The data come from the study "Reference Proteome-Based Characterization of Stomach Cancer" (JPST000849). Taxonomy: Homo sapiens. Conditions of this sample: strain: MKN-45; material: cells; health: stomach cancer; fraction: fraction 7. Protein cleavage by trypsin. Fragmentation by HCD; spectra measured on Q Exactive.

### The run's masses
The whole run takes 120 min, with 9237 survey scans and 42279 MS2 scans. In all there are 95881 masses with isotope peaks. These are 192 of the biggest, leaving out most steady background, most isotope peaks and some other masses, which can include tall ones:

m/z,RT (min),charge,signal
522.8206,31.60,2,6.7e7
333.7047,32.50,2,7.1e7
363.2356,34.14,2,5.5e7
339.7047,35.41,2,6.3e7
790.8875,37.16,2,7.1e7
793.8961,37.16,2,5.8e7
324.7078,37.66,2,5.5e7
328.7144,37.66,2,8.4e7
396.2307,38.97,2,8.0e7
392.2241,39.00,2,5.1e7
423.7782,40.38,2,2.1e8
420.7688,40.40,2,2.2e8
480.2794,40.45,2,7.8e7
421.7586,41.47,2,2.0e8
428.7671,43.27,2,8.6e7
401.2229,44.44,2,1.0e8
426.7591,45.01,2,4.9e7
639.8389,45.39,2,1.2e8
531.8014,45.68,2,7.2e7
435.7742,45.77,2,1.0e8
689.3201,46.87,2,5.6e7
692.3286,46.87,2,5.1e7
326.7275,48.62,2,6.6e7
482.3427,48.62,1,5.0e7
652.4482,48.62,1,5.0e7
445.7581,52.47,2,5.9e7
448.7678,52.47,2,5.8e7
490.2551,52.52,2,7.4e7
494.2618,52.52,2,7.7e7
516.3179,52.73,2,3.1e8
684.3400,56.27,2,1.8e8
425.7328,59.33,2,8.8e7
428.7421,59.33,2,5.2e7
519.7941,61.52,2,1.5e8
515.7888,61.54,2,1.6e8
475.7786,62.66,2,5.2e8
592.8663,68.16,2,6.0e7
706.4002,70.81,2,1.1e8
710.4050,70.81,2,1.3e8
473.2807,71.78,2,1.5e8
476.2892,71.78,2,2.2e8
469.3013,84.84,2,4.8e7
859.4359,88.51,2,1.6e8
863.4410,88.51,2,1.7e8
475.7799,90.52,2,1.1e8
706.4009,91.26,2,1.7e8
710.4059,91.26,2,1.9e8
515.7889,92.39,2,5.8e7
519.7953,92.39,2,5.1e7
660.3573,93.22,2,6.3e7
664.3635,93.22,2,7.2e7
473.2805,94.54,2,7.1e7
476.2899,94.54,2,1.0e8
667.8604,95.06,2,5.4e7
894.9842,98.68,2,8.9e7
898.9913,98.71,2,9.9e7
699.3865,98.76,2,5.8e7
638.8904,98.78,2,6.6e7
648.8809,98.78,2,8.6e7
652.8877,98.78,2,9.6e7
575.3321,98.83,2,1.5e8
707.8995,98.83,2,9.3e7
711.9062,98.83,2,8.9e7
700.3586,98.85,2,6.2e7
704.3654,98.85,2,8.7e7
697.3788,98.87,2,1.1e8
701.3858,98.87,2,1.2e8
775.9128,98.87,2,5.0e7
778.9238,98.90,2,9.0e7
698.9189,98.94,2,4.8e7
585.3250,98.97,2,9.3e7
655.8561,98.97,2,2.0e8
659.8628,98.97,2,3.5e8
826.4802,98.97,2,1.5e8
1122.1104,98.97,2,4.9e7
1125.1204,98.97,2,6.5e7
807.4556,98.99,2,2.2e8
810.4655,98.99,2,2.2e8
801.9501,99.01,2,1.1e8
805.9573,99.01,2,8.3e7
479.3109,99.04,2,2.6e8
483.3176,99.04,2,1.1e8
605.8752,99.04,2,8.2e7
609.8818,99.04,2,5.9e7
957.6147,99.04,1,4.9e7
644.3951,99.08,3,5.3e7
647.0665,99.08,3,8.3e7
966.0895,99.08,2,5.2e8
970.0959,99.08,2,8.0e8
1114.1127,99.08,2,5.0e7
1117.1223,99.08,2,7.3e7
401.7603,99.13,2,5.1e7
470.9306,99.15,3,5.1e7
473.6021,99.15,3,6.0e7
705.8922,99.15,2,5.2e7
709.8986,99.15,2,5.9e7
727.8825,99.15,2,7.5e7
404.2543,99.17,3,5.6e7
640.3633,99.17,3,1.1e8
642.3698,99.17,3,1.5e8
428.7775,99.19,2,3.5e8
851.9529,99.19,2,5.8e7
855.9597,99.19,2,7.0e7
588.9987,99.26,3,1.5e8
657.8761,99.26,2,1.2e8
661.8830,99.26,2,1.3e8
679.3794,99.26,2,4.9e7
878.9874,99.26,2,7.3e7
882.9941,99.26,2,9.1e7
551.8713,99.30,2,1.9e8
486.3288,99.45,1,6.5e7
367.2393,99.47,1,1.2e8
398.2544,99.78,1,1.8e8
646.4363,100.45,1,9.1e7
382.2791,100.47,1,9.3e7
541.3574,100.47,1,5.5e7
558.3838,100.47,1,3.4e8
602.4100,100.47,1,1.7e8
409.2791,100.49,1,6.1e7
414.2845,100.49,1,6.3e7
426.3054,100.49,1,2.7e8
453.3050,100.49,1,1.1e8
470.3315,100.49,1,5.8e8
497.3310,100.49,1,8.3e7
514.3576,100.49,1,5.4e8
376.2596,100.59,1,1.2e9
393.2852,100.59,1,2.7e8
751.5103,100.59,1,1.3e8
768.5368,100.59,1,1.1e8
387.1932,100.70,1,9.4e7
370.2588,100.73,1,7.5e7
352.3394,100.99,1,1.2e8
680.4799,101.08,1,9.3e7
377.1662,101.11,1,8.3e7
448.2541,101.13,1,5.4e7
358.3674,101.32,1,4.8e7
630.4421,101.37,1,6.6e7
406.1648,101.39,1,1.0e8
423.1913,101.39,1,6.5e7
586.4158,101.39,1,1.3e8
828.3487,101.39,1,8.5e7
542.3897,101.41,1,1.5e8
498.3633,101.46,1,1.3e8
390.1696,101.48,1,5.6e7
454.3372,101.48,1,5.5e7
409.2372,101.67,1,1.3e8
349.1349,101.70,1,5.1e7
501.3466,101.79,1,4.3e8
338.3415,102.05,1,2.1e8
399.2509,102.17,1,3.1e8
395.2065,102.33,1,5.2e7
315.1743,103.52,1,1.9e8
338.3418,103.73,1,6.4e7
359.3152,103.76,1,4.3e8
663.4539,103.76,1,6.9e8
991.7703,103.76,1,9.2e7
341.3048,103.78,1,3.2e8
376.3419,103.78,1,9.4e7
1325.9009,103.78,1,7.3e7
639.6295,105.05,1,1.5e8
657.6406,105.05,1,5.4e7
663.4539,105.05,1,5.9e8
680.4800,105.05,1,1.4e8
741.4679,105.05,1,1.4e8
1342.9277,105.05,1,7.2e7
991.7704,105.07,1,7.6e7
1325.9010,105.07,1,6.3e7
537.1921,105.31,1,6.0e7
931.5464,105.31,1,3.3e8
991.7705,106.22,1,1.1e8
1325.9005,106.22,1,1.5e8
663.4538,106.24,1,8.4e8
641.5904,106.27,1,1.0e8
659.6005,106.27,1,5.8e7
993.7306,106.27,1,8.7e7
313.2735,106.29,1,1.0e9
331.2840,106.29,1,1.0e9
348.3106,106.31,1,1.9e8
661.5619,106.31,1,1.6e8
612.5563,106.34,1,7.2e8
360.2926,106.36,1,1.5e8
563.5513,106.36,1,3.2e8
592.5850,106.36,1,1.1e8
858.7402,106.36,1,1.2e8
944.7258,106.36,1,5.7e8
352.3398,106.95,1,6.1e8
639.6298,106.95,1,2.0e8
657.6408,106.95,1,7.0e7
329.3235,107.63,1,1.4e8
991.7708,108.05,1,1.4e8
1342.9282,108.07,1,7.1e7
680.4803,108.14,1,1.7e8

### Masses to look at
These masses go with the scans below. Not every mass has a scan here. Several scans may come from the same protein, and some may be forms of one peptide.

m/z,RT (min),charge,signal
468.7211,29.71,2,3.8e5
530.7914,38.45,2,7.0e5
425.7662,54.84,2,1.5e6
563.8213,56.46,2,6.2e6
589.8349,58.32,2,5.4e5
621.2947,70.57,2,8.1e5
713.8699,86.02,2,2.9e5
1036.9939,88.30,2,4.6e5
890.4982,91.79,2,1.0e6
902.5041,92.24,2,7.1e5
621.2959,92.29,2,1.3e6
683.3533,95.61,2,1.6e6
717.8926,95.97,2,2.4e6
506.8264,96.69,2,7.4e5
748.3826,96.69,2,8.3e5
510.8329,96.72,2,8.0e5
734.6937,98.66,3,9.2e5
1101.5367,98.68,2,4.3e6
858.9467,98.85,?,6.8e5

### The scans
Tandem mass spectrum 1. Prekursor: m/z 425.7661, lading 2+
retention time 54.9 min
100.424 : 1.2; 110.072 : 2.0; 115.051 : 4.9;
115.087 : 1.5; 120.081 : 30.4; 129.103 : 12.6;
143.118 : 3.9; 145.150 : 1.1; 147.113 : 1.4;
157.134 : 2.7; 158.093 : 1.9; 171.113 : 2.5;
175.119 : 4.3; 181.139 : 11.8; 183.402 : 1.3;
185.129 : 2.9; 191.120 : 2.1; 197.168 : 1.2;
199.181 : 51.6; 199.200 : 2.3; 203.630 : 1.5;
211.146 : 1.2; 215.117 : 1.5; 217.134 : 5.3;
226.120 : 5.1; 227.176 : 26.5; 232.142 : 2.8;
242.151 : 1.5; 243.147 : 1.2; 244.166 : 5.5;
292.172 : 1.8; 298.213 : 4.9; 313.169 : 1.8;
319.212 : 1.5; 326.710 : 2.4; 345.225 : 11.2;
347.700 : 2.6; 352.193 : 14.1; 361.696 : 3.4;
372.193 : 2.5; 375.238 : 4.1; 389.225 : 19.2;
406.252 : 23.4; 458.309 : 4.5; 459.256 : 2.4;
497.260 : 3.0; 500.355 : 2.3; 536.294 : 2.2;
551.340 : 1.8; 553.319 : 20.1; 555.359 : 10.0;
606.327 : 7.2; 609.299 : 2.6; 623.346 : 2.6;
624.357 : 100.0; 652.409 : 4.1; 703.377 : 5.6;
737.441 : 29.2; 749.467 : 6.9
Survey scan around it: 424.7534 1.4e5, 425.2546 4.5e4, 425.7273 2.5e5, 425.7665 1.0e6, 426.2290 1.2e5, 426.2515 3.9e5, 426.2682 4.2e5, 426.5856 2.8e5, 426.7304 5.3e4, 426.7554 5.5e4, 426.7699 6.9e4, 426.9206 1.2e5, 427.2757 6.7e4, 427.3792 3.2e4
Fragment assignments: 181.139 (y_1) | 406.252 (y_3) | 553.319 (y_4) | 624.357 (y_5) | 737.441 (y_6) | 227.176 (b_2) | 298.213 (b_3) | 292.172 (y_2-17) | 389.225 (y_3-17) | 536.294 (y_4-17) | 199.181 (a_2) | 157.134 (int LA-28) | 185.129 (int LA) | 226.120 (int PQ) | 120.081 (imm(F))
Proposed peptide: ILAFPQR(+6) (99%)
Source protein: sn-1-specific diacylglycerol lipase ABHD11 (ABHD11, Q8NFV4)

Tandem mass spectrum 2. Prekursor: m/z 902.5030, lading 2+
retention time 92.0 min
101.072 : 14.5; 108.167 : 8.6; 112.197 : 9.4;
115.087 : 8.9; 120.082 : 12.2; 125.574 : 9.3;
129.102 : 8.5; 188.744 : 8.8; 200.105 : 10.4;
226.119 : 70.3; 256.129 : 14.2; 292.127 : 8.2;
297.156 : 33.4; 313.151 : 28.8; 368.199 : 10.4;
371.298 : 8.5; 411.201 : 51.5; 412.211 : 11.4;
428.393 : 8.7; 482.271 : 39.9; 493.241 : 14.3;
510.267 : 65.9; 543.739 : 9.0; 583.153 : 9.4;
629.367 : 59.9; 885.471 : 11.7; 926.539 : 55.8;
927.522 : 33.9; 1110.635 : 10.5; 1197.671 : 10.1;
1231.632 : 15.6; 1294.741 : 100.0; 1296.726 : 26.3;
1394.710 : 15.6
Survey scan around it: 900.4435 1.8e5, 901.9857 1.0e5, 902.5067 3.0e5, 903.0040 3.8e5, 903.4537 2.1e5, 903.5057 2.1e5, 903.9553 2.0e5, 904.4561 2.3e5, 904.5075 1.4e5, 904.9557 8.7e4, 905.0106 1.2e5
Fragment assignments: 629.367 (y_7) | 926.539 (y_10) | 1110.635 (y_12) | 1197.671 (y_13) | 1294.741 (y_14) | 226.119 (b_2) | 297.156 (b_3) | 411.201 (b_4) | 510.267 (b_5) | 129.102 (y_1-18) | 493.241 (b_5-17) | 482.271 (a_5) | 200.105 (int QA) | 256.129 (int PSA) | 313.151 (int PAGS) | 101.072 (imm(Q))
Proposed peptide: PQANVPSALPSLPAGSGLK (90%)
Source protein: Craniofacial development protein 1 (CFDP1, Q9UEE9)

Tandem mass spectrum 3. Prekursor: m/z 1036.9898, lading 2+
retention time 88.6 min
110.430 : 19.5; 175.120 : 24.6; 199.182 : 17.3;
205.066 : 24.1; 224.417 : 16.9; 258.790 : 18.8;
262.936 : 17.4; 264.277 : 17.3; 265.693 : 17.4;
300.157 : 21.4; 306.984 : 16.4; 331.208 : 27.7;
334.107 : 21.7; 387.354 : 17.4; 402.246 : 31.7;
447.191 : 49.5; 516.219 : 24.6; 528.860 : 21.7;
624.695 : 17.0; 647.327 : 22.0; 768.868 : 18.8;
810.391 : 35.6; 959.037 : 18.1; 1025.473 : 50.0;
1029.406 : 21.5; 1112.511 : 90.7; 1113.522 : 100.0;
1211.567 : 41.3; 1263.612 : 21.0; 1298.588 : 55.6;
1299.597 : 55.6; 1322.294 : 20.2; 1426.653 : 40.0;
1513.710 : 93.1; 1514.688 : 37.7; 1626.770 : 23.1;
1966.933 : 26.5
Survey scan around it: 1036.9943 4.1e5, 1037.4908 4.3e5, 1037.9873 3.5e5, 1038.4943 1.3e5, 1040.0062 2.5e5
Fragment assignments: 175.120 (y_1) | 331.208 (y_3) | 402.246 (y_4) | 647.327 (y_6) | 810.391 (y_7) | 1025.473 (y_9) | 1112.511 (y_10) | 1211.567 (y_11) | 1513.710 (y_14) | 1626.770 (y_15) | 300.157 (b_3) | 447.191 (b_4) | 1263.612 (b_12) | 1426.653 (b_13) | 205.066 (int GM(ox)) | 334.107 (int EGM(ox)) | 1113.522 (y_10 isotope)
Proposed peptide: LEGM(ox)LSQSVSSQYNMAGVR (99%)
Source protein: Methylosome subunit pICln (CLNS1A, P54105)

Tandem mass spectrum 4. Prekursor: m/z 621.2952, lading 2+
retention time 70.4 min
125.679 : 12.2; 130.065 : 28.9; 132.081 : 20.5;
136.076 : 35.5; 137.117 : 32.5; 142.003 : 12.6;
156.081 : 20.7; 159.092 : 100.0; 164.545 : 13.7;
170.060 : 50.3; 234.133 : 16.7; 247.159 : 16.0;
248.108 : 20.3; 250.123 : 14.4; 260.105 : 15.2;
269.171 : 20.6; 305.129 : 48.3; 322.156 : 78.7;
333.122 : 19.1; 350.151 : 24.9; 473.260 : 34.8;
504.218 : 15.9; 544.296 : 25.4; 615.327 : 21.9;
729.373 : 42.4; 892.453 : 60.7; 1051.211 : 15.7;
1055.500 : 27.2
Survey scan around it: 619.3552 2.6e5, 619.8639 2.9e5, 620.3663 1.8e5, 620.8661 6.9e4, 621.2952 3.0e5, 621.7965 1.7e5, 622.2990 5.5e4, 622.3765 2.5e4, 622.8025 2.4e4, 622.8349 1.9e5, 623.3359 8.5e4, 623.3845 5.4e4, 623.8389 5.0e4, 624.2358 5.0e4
Fragment assignments: 269.171 (y_2) | 473.260 (y_4) | 544.296 (y_5) | 615.327 (y_6) | 729.373 (y_7) | 892.453 (y_8) | 1055.500 (y_9) | 350.151 (b_2) | 137.117 (y_1-18) | 322.156 (a_2) | 136.076 (imm(Y)) | 159.092 (imm(W))
Proposed peptide: WYYNAAGFNK(+8) (99%)
Source protein: Cytochrome b-c1 complex subunit 7 (UQCRB, P14927)

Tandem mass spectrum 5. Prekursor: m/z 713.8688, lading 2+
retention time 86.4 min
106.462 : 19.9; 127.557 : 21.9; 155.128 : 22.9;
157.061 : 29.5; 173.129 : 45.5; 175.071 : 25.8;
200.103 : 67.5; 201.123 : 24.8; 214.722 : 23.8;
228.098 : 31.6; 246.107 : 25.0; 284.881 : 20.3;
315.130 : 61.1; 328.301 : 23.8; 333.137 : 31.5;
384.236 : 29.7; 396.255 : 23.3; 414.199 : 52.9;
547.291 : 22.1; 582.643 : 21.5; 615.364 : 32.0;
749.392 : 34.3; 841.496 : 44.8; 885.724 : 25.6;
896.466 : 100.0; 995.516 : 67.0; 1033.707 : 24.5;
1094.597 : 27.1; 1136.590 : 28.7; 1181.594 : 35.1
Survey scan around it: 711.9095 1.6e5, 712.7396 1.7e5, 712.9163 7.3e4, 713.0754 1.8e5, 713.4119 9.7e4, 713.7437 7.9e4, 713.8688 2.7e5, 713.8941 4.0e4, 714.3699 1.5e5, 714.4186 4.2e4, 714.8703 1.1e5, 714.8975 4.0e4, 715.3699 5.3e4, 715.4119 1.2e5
Fragment assignments: 155.128 (y_1) | 384.236 (y_3) | 547.291 (y_4) | 749.392 (y_6) | 896.466 (y_7) | 995.516 (y_8) | 1094.597 (y_9) | 175.071 (b_2) | 246.107 (b_3) | 333.137 (b_4) | 157.061 (b_2-18) | 228.098 (b_3-18) | 315.130 (b_4-18) | 414.199 (b_5-18)
Proposed peptide: SSASVVFTTYTQK(+8) (99%)
Source protein: Golgi to ER traffic protein 4 homolog (GET4, Q7L5D6)

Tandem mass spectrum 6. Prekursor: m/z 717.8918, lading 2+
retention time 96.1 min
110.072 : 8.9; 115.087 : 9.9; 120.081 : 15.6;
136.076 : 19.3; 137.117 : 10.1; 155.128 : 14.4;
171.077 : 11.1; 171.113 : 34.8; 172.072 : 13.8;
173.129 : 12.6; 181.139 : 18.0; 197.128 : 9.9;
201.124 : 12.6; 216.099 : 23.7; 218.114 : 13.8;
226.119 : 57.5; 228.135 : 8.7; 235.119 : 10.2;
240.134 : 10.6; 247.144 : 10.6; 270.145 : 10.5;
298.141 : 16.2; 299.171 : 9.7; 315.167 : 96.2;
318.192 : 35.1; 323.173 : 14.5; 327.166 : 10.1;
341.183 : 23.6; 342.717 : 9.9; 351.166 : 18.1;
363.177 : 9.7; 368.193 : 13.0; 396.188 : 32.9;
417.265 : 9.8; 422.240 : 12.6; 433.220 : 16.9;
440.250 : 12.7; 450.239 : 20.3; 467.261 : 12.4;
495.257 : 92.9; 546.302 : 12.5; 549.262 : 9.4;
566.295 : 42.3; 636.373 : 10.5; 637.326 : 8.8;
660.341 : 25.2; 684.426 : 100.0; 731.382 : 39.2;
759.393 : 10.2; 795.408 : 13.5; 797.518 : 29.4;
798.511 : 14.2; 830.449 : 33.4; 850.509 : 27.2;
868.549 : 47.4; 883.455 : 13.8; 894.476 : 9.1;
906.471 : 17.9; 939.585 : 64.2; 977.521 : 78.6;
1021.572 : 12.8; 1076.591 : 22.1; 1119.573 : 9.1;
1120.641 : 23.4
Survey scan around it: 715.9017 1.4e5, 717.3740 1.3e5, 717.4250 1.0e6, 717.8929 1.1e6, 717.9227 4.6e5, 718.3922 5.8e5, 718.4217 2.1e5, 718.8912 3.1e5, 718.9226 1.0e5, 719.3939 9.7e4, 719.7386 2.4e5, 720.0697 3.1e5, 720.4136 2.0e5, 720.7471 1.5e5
Fragment assignments: 155.128 (y_1) | 318.192 (y_2) | 433.220 (y_3) | 546.302 (y_4) | 660.341 (y_5) | 731.382 (y_6) | 830.449 (y_7) | 977.521 (y_8) | 1076.591 (y_9) | 171.113 (b_2) | 137.117 (y_1-18) | 240.134 (b_3-18) | 341.183 (b_4-18) | 440.250 (b_5-18) | 299.171 (int ANL) | 120.081 (imm(F)) | 136.076 (imm(Y))
Proposed peptide: LGSTVFVANLDYK(+8) (99%)
Source protein: Heterogeneous nuclear ribonucleoprotein M (HNRNPM, P52272)

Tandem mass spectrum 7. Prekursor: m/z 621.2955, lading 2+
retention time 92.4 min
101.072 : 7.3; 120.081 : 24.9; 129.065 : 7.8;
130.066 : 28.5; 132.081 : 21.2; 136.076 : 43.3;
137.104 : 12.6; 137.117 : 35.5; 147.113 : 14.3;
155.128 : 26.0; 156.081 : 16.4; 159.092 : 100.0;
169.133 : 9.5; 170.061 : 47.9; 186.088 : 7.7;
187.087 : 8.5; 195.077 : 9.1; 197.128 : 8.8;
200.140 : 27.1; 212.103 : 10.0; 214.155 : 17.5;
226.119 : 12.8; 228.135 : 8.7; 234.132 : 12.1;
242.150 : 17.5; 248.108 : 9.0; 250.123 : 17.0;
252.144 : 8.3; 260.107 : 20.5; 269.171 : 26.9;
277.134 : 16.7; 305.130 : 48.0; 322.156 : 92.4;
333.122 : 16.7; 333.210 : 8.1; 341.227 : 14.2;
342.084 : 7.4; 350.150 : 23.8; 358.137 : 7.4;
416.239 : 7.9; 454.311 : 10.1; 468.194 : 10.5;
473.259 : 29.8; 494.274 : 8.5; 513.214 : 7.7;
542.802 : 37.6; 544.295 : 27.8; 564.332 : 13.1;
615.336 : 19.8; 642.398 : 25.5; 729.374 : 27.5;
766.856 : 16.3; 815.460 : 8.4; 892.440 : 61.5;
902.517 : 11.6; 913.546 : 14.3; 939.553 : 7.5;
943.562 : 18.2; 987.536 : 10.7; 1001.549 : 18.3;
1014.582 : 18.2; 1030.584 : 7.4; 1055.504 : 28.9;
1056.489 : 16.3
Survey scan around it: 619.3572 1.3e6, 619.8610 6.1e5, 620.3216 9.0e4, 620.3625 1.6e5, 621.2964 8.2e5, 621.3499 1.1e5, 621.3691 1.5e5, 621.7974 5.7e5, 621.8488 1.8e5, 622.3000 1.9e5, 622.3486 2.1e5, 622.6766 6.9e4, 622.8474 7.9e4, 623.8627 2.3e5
The same precursor as scan 4, but 22 min later. Shared peaks include that scan's b_2, y_2, y_4, y_5, y_6, y_7, y_8 and y_9.
Fragment assignments: 155.128 (y_1) | 269.171 (y_2) | 416.239 (y_3) | 473.259 (y_4) | 544.295 (y_5) | 615.336 (y_6) | 729.374 (y_7) | 892.440 (y_8) | 1055.504 (y_9) | 350.150 (b_2) | 513.214 (b_3) | 137.117 (y_1-18) | 252.144 (y_2-17) | 322.156 (a_2) | 101.072 (int AG-28) | 129.065 (int AG) | 186.088 (int NA) | 120.081 (imm(F)) | 136.076 (imm(Y)) | 159.092 (imm(W))
Proposed peptide: WYYNAAGFNK(+8) (99%)
Source protein: Cytochrome b-c1 complex subunit 7 (UQCRB, P14927)

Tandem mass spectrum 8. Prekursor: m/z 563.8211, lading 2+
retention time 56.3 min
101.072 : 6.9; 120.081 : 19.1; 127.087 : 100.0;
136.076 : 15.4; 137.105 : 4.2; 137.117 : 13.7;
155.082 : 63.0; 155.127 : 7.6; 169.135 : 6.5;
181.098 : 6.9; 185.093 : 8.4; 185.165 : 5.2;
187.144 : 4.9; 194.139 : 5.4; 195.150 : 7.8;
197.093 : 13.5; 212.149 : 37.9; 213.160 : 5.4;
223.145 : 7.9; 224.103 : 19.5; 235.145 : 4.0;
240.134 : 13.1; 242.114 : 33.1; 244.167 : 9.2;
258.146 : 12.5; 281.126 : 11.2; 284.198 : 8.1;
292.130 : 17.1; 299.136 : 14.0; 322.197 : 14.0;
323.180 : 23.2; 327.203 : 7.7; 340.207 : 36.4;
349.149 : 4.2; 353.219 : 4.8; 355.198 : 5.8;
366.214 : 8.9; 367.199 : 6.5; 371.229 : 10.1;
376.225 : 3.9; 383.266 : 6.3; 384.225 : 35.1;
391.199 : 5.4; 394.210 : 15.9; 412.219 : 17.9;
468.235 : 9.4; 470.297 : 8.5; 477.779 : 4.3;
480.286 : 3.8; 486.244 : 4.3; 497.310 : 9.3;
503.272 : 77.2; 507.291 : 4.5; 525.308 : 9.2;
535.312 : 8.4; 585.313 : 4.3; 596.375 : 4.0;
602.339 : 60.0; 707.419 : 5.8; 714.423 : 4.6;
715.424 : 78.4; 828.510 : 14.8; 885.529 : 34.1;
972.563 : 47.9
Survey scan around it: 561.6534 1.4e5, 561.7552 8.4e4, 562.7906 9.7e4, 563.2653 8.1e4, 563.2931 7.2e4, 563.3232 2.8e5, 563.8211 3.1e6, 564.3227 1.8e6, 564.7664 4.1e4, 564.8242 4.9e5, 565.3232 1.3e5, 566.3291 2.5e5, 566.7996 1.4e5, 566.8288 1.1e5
Fragment assignments: 155.127 (y_1) | 212.149 (y_2) | 340.207 (y_3) | 503.272 (y_4) | 602.339 (y_5) | 715.424 (y_6) | 828.510 (y_7) | 885.529 (y_8) | 972.563 (y_9) | 535.312 (y_10(2+)) | 155.082 (b_2) | 242.114 (b_3) | 299.136 (b_4) | 412.219 (b_5) | 525.308 (b_6) | 137.117 (y_1-18) | 194.139 (y_2-18) | 322.197 (y_3-18) | 323.180 (y_3-17) | 486.244 (y_4-17) | 585.313 (y_5-17) | 477.779 (y_9-18(2+)) | 224.103 (b_3-18) | 281.126 (b_4-18) | 394.210 (b_5-18) | 507.291 (b_6-18) | 127.087 (a_2) | 384.225 (a_5) | 497.310 (a_6) | 185.093 (int PS) | 185.165 (int LV-28) | 213.160 (int LV) | 240.134 (int SGL-18) | 258.146 (int SGL) | 284.198 (int GLL) | 292.130 (int YQ) | 349.149 (int YQG) | 355.198 (int PSGL) | 371.229 (int SGLL) | 376.225 (int LVY) | 383.266 (int GLLV) | 391.199 (int VYQ) | 101.072 (imm(Q)) | 136.076 (imm(Y))
Proposed peptide: GPSGLLVYQGK(+8) (99%)
Source protein: NADH-cytochrome b5 reductase 3 (CYB5R3, P00387)

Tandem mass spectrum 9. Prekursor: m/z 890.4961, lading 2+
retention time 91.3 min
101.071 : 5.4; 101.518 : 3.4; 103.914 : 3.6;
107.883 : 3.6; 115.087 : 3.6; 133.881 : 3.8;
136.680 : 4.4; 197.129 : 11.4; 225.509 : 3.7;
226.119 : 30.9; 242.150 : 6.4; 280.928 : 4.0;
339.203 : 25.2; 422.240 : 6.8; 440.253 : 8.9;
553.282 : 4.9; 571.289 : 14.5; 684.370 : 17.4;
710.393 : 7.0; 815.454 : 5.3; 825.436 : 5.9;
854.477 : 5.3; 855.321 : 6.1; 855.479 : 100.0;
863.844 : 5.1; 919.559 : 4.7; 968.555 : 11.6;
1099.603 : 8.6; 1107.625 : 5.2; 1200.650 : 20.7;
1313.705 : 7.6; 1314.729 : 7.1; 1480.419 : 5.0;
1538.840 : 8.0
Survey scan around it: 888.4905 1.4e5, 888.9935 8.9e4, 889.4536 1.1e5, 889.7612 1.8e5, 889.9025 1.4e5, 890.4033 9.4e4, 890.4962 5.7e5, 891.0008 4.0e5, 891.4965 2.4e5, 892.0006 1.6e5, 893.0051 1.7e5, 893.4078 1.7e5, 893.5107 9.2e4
Fragment assignments: 855.479 (y_8) | 968.555 (y_9) | 1099.603 (y_10) | 1200.650 (y_11) | 1538.840 (y_14) | 242.150 (b_2) | 339.203 (b_3) | 825.436 (y_15-17(2+)) | 226.119 (int QP) | 440.253 (int PQIT) | 571.289 (int PQITM) | 684.370 (int PQITMI) | 101.071 (imm(Q))
Proposed peptide: LQPQITMIPPSAQPPR(+6) (85%)
Source protein: Eukaryotic translation initiation factor 4 gamma 2 (EIF4G2, P78344)

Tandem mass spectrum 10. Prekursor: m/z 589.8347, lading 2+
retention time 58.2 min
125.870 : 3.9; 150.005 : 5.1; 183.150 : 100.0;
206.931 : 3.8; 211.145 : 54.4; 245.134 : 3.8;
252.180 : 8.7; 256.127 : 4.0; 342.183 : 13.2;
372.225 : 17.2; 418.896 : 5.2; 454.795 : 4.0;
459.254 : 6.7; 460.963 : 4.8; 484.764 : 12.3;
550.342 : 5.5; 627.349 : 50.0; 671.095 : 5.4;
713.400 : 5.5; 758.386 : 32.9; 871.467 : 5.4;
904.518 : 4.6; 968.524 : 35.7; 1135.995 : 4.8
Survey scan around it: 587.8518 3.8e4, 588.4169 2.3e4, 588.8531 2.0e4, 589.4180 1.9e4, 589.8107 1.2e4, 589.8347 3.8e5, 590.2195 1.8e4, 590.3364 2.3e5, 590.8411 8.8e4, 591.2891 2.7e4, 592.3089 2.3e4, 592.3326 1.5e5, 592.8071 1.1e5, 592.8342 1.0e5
Fragment assignments: 372.225 (y_3) | 459.254 (y_4) | 627.349 (y_6) | 758.386 (y_7) | 871.467 (y_8) | 968.524 (y_9) | 484.764 (y_9(2+)) | 211.145 (b_2) | 183.150 (a_2) | 245.134 (int IM) | 256.127 (int PAS) | 342.183 (int PIM)
Proposed peptide: PIPIMPASPQK (99%)
Source protein: Dynamin-1-like protein (DNM1L, O00429)

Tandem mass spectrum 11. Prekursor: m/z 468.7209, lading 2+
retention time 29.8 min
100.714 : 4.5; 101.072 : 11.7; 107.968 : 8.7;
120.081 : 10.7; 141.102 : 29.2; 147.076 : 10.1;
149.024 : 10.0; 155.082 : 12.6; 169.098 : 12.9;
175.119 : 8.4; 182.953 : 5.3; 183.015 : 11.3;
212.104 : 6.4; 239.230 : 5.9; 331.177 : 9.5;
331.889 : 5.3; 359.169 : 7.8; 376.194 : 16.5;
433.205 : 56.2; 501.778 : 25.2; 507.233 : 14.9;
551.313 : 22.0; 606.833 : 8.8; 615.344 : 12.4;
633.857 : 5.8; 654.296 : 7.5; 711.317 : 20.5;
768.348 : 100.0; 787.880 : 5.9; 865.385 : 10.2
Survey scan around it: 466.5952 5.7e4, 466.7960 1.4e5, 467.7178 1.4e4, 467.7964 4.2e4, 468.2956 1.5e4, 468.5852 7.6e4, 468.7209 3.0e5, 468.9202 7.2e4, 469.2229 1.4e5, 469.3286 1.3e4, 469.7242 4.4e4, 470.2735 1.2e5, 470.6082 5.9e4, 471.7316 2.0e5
Fragment assignments: 175.119 (y_1) | 376.194 (y_3) | 507.233 (y_4) | 654.296 (y_5) | 711.317 (y_6) | 768.348 (y_7) | 865.385 (y_8) | 433.205 (y_8(2+)) | 169.098 (b_2) | 359.169 (y_3-17) | 141.102 (a_2) | 155.082 (int PG) | 212.104 (int PGG) | 120.081 (imm(F))
Proposed peptide: APGGFMSNR (99%)
Source protein: N-terminal kinase-like protein (SCYL1, Q96KG9)

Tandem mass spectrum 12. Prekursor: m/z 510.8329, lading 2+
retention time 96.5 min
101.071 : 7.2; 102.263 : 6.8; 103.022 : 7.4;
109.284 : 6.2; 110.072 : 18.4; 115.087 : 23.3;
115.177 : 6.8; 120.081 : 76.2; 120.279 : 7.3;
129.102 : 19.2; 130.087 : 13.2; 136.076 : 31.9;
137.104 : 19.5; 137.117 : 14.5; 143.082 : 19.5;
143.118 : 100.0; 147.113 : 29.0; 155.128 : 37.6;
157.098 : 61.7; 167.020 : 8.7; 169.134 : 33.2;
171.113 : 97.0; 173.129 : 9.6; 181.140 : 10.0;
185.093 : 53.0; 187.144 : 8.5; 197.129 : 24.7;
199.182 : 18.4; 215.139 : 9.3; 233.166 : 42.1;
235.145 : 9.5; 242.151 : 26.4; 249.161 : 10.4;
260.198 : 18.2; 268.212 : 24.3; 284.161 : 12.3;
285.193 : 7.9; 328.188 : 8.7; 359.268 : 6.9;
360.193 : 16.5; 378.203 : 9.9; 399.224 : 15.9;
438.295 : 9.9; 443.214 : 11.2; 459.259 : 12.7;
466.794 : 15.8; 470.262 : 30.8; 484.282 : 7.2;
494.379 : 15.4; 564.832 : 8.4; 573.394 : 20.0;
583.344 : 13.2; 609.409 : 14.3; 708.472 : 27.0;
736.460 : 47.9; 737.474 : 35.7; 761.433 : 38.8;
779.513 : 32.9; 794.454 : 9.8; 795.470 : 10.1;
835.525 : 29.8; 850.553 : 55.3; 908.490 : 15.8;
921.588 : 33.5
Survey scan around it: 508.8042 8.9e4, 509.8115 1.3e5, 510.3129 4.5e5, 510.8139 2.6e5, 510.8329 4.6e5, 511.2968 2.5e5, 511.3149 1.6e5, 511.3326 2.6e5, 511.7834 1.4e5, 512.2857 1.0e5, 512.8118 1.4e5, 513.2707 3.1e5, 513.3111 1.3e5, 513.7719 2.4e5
Fragment assignments: 155.128 (y_1) | 268.212 (y_2) | 494.379 (y_4) | 609.409 (y_5) | 708.472 (y_6) | 779.513 (y_7) | 850.553 (y_8) | 921.588 (y_9) | 171.113 (b_2) | 242.151 (b_3) | 137.117 (y_1-18) | 143.118 (a_2) | 328.188 (int VDL) | 399.224 (int AVDL)
Proposed peptide: VAAAVDLIIK(+8) (99%)
Source protein: Fatty acid synthase (FASN, P49327)

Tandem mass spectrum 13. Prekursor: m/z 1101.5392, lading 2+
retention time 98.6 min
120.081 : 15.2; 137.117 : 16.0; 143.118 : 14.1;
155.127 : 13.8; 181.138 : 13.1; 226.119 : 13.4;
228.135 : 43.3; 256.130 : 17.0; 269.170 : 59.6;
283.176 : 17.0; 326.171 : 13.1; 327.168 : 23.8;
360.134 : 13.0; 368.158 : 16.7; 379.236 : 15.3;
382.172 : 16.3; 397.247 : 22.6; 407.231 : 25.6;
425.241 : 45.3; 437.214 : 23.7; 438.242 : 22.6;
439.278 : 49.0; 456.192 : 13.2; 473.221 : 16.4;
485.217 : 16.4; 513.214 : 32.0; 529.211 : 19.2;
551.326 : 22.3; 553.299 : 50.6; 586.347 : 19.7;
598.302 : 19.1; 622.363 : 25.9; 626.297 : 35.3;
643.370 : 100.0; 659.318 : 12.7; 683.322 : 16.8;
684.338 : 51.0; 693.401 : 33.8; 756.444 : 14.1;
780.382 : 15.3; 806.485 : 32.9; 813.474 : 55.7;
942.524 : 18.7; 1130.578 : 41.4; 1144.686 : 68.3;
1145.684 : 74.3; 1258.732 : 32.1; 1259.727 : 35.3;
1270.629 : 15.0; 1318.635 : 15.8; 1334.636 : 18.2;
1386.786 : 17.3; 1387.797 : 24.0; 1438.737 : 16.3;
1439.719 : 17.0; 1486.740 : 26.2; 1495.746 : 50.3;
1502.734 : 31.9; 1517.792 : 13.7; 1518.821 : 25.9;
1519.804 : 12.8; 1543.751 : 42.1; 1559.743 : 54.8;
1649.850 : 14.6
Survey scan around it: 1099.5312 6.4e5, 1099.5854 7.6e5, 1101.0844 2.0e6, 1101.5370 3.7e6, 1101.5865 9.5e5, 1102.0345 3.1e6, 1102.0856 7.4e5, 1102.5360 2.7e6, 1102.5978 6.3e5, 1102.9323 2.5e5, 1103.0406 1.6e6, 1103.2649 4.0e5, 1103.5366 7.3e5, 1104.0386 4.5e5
Fragment assignments: 155.127 (y_1) | 269.170 (y_2) | 439.278 (y_4) | 586.347 (y_5) | 643.370 (y_6) | 756.444 (y_7) | 813.474 (y_8) | 942.524 (y_9) | 1130.578 (y_11) | 1334.636 (y_13) | 1502.734 (y_15) | 1559.743 (y_16) | 780.382 (y_16(2+)) | 228.135 (b_3) | 137.117 (y_1-18) | 659.318 (y_13-17(2+)) | 1438.737 (y_15-64) | 1495.746 (y_16-64) | 513.214 (b_6-17) | 626.297 (b_7-17) | 683.322 (b_8-17) | 143.118 (a_2) | 226.119 (int GPA) | 360.134 (int GMGN) | 120.081 (imm(F))
Proposed peptide: GIGMGNIGPAGM(ox)GMEGIGFGINK(+8) (95%)
Source protein: Heterogeneous nuclear ribonucleoprotein M (HNRNPM, P52272)

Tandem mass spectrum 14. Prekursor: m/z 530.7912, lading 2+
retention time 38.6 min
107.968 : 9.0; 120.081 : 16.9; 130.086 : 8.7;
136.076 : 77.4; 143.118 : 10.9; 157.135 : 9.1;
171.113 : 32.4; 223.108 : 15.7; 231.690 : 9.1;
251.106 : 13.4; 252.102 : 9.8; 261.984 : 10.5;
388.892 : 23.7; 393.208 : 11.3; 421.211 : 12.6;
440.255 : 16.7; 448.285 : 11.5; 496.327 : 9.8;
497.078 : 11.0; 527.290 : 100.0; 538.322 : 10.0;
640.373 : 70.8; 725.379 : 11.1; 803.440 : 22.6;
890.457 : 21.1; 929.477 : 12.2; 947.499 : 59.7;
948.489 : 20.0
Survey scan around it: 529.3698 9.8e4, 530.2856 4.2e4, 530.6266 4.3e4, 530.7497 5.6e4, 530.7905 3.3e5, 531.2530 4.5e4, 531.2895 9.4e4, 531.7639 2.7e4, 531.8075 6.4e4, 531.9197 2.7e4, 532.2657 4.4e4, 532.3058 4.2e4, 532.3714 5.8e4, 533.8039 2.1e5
Fragment assignments: 440.255 (y_4) | 527.290 (y_5) | 640.373 (y_6) | 803.440 (y_7) | 890.457 (y_8) | 947.499 (y_9) | 171.113 (b_2) | 421.211 (b_4) | 929.477 (y_9-18) | 143.118 (a_2) | 223.108 (int SY-28) | 251.106 (int SY) | 136.076 (imm(Y))
Proposed peptide: IGSYLSASTR(+6) (99%)
Source protein: N-terminal kinase-like protein (SCYL1, Q96KG9)

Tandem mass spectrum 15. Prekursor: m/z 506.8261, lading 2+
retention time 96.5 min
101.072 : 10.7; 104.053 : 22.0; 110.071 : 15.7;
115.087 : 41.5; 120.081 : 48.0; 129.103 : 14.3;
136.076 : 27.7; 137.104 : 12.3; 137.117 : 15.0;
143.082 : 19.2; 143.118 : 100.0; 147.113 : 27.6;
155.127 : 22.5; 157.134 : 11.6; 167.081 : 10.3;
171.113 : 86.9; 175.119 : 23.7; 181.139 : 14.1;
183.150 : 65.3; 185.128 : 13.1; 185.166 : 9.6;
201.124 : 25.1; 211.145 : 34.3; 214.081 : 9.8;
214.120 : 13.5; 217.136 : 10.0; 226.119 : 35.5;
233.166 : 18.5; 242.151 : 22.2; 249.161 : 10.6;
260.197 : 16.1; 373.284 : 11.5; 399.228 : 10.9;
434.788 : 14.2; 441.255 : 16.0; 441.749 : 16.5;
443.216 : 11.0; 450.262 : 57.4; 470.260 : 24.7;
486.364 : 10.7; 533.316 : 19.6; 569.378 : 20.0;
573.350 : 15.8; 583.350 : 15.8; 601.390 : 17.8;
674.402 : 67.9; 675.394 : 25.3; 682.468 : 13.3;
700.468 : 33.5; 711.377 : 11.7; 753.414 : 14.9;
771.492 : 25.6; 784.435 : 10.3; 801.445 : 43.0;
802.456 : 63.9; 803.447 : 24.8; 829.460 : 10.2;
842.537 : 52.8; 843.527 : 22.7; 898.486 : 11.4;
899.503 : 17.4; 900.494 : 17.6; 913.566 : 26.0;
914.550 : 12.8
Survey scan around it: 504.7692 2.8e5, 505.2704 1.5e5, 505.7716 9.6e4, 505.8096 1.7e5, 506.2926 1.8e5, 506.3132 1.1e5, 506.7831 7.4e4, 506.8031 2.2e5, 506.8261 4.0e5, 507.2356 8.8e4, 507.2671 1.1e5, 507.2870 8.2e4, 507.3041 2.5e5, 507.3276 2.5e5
Compared with scan 12, the neutral mass is about 8.01 Da lighter. Recurring here: that scan's b_2 and b_3. Moved by the same mass: scan 12's y_1 to 147.113, y_2 to 260.197, y_4 to 486.364, y_5 to 601.390, y_6 to 700.468.
Fragment assignments: 147.113 (y_1) | 260.197 (y_2) | 373.284 (y_3) | 486.364 (y_4) | 601.390 (y_5) | 700.468 (y_6) | 771.492 (y_7) | 842.537 (y_8) | 913.566 (y_9) | 171.113 (b_2) | 242.151 (b_3) | 129.103 (y_1-18) | 143.118 (a_2) | 214.120 (int AAA)
Proposed peptide: VAAAVDLIIK (99%)
Source protein: Fatty acid synthase (FASN, P49327)

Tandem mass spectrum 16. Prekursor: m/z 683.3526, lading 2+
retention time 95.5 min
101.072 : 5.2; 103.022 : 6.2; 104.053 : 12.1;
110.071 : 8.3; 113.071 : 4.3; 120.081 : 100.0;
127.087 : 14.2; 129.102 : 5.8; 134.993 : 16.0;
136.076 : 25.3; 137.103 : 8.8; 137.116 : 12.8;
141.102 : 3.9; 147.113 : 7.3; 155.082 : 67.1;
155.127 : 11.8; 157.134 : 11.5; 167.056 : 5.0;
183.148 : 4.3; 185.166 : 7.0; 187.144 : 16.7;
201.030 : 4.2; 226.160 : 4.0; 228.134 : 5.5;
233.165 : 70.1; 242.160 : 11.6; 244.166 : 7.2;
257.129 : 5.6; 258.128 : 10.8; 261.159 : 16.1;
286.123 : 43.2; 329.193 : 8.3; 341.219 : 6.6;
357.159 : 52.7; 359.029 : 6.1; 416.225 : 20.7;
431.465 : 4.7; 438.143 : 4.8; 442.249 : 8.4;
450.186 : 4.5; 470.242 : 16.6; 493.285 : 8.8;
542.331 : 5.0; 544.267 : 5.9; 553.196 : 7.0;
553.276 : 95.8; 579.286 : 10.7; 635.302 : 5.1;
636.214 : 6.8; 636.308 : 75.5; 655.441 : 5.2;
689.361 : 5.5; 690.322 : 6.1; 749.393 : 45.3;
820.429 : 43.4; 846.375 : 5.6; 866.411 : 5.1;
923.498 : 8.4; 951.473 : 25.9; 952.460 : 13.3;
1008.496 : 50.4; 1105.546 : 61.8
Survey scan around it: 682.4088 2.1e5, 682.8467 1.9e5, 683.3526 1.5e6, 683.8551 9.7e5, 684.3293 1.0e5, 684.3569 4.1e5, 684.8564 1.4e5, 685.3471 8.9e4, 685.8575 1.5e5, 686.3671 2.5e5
Fragment assignments: 155.127 (y_1) | 242.160 (y_2) | 329.193 (y_3) | 416.225 (y_4) | 579.286 (y_5) | 636.308 (y_6) | 749.393 (y_7) | 820.429 (y_8) | 951.473 (y_9) | 1008.496 (y_10) | 1105.546 (y_11) | 553.276 (y_11(2+)) | 261.159 (b_2) | 137.116 (y_1-18) | 544.267 (y_11-18(2+)) | 233.165 (a_2) | 127.087 (int PG-28) | 155.082 (int PG) | 286.123 (int PGM) | 357.159 (int PGMA) | 470.242 (int PGMAI) | 104.053 (imm(M)) | 120.081 (imm(F)) | 136.076 (imm(Y))
Proposed peptide: FLPGMAIGYSSSK(+8) (99%)
Source protein: Spermidine synthase (SRM, P19623)

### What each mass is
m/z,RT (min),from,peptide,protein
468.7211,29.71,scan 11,APGGFMSNR,SCYL1
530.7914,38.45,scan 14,IGSYLSASTR(+6),SCYL1
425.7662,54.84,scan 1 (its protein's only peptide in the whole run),ILAFPQR(+6),ABHD11 (rests on one peptide)
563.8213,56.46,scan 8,GPSGLLVYQGK(+8),CYB5R3
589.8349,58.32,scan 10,PIPIMPASPQK,DNM1L
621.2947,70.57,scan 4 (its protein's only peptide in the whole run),WYYNAAGFNK(+8),UQCRB (rests on one peptide)
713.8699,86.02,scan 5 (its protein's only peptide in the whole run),SSASVVFTTYTQK(+8),GET4 (rests on one peptide)
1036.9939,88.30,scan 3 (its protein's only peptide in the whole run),LEGM(ox)LSQSVSSQYNMAGVR,CLNS1A (rests on one peptide)
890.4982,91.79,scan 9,LQPQITMIPPSAQPPR(+6),EIF4G2
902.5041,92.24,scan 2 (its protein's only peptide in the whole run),PQANVPSALPSLPAGSGLK,CFDP1 (rests on one peptide)
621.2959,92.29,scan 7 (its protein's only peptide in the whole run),WYYNAAGFNK(+8),UQCRB (rests on one peptide)
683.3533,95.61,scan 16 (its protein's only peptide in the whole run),FLPGMAIGYSSSK(+8),SRM (rests on one peptide)
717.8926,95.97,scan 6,LGSTVFVANLDYK(+8),HNRNPM
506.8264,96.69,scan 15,VAAAVDLIIK,FASN
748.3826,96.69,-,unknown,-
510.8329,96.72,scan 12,VAAAVDLIIK(+8),FASN
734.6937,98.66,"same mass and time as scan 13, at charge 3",GIGMGNIGPAGM(ox)GMEGIGFGINK(+8),HNRNPM
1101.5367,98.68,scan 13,GIGMGNIGPAGM(ox)GMEGIGFGINK(+8),HNRNPM
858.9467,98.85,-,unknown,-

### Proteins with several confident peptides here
- Scans 6 and 13: 2 peptides of Heterogeneous nuclear ribonucleoprotein M (HNRNPM, P52272). These scans cover residues 202-214 and 323-345 of its 730 residues.
- Scans 11 and 14: 2 peptides of N-terminal kinase-like protein (SCYL1, Q96KG9). These scans cover residues 263-271 and 455-464 of its 808 residues.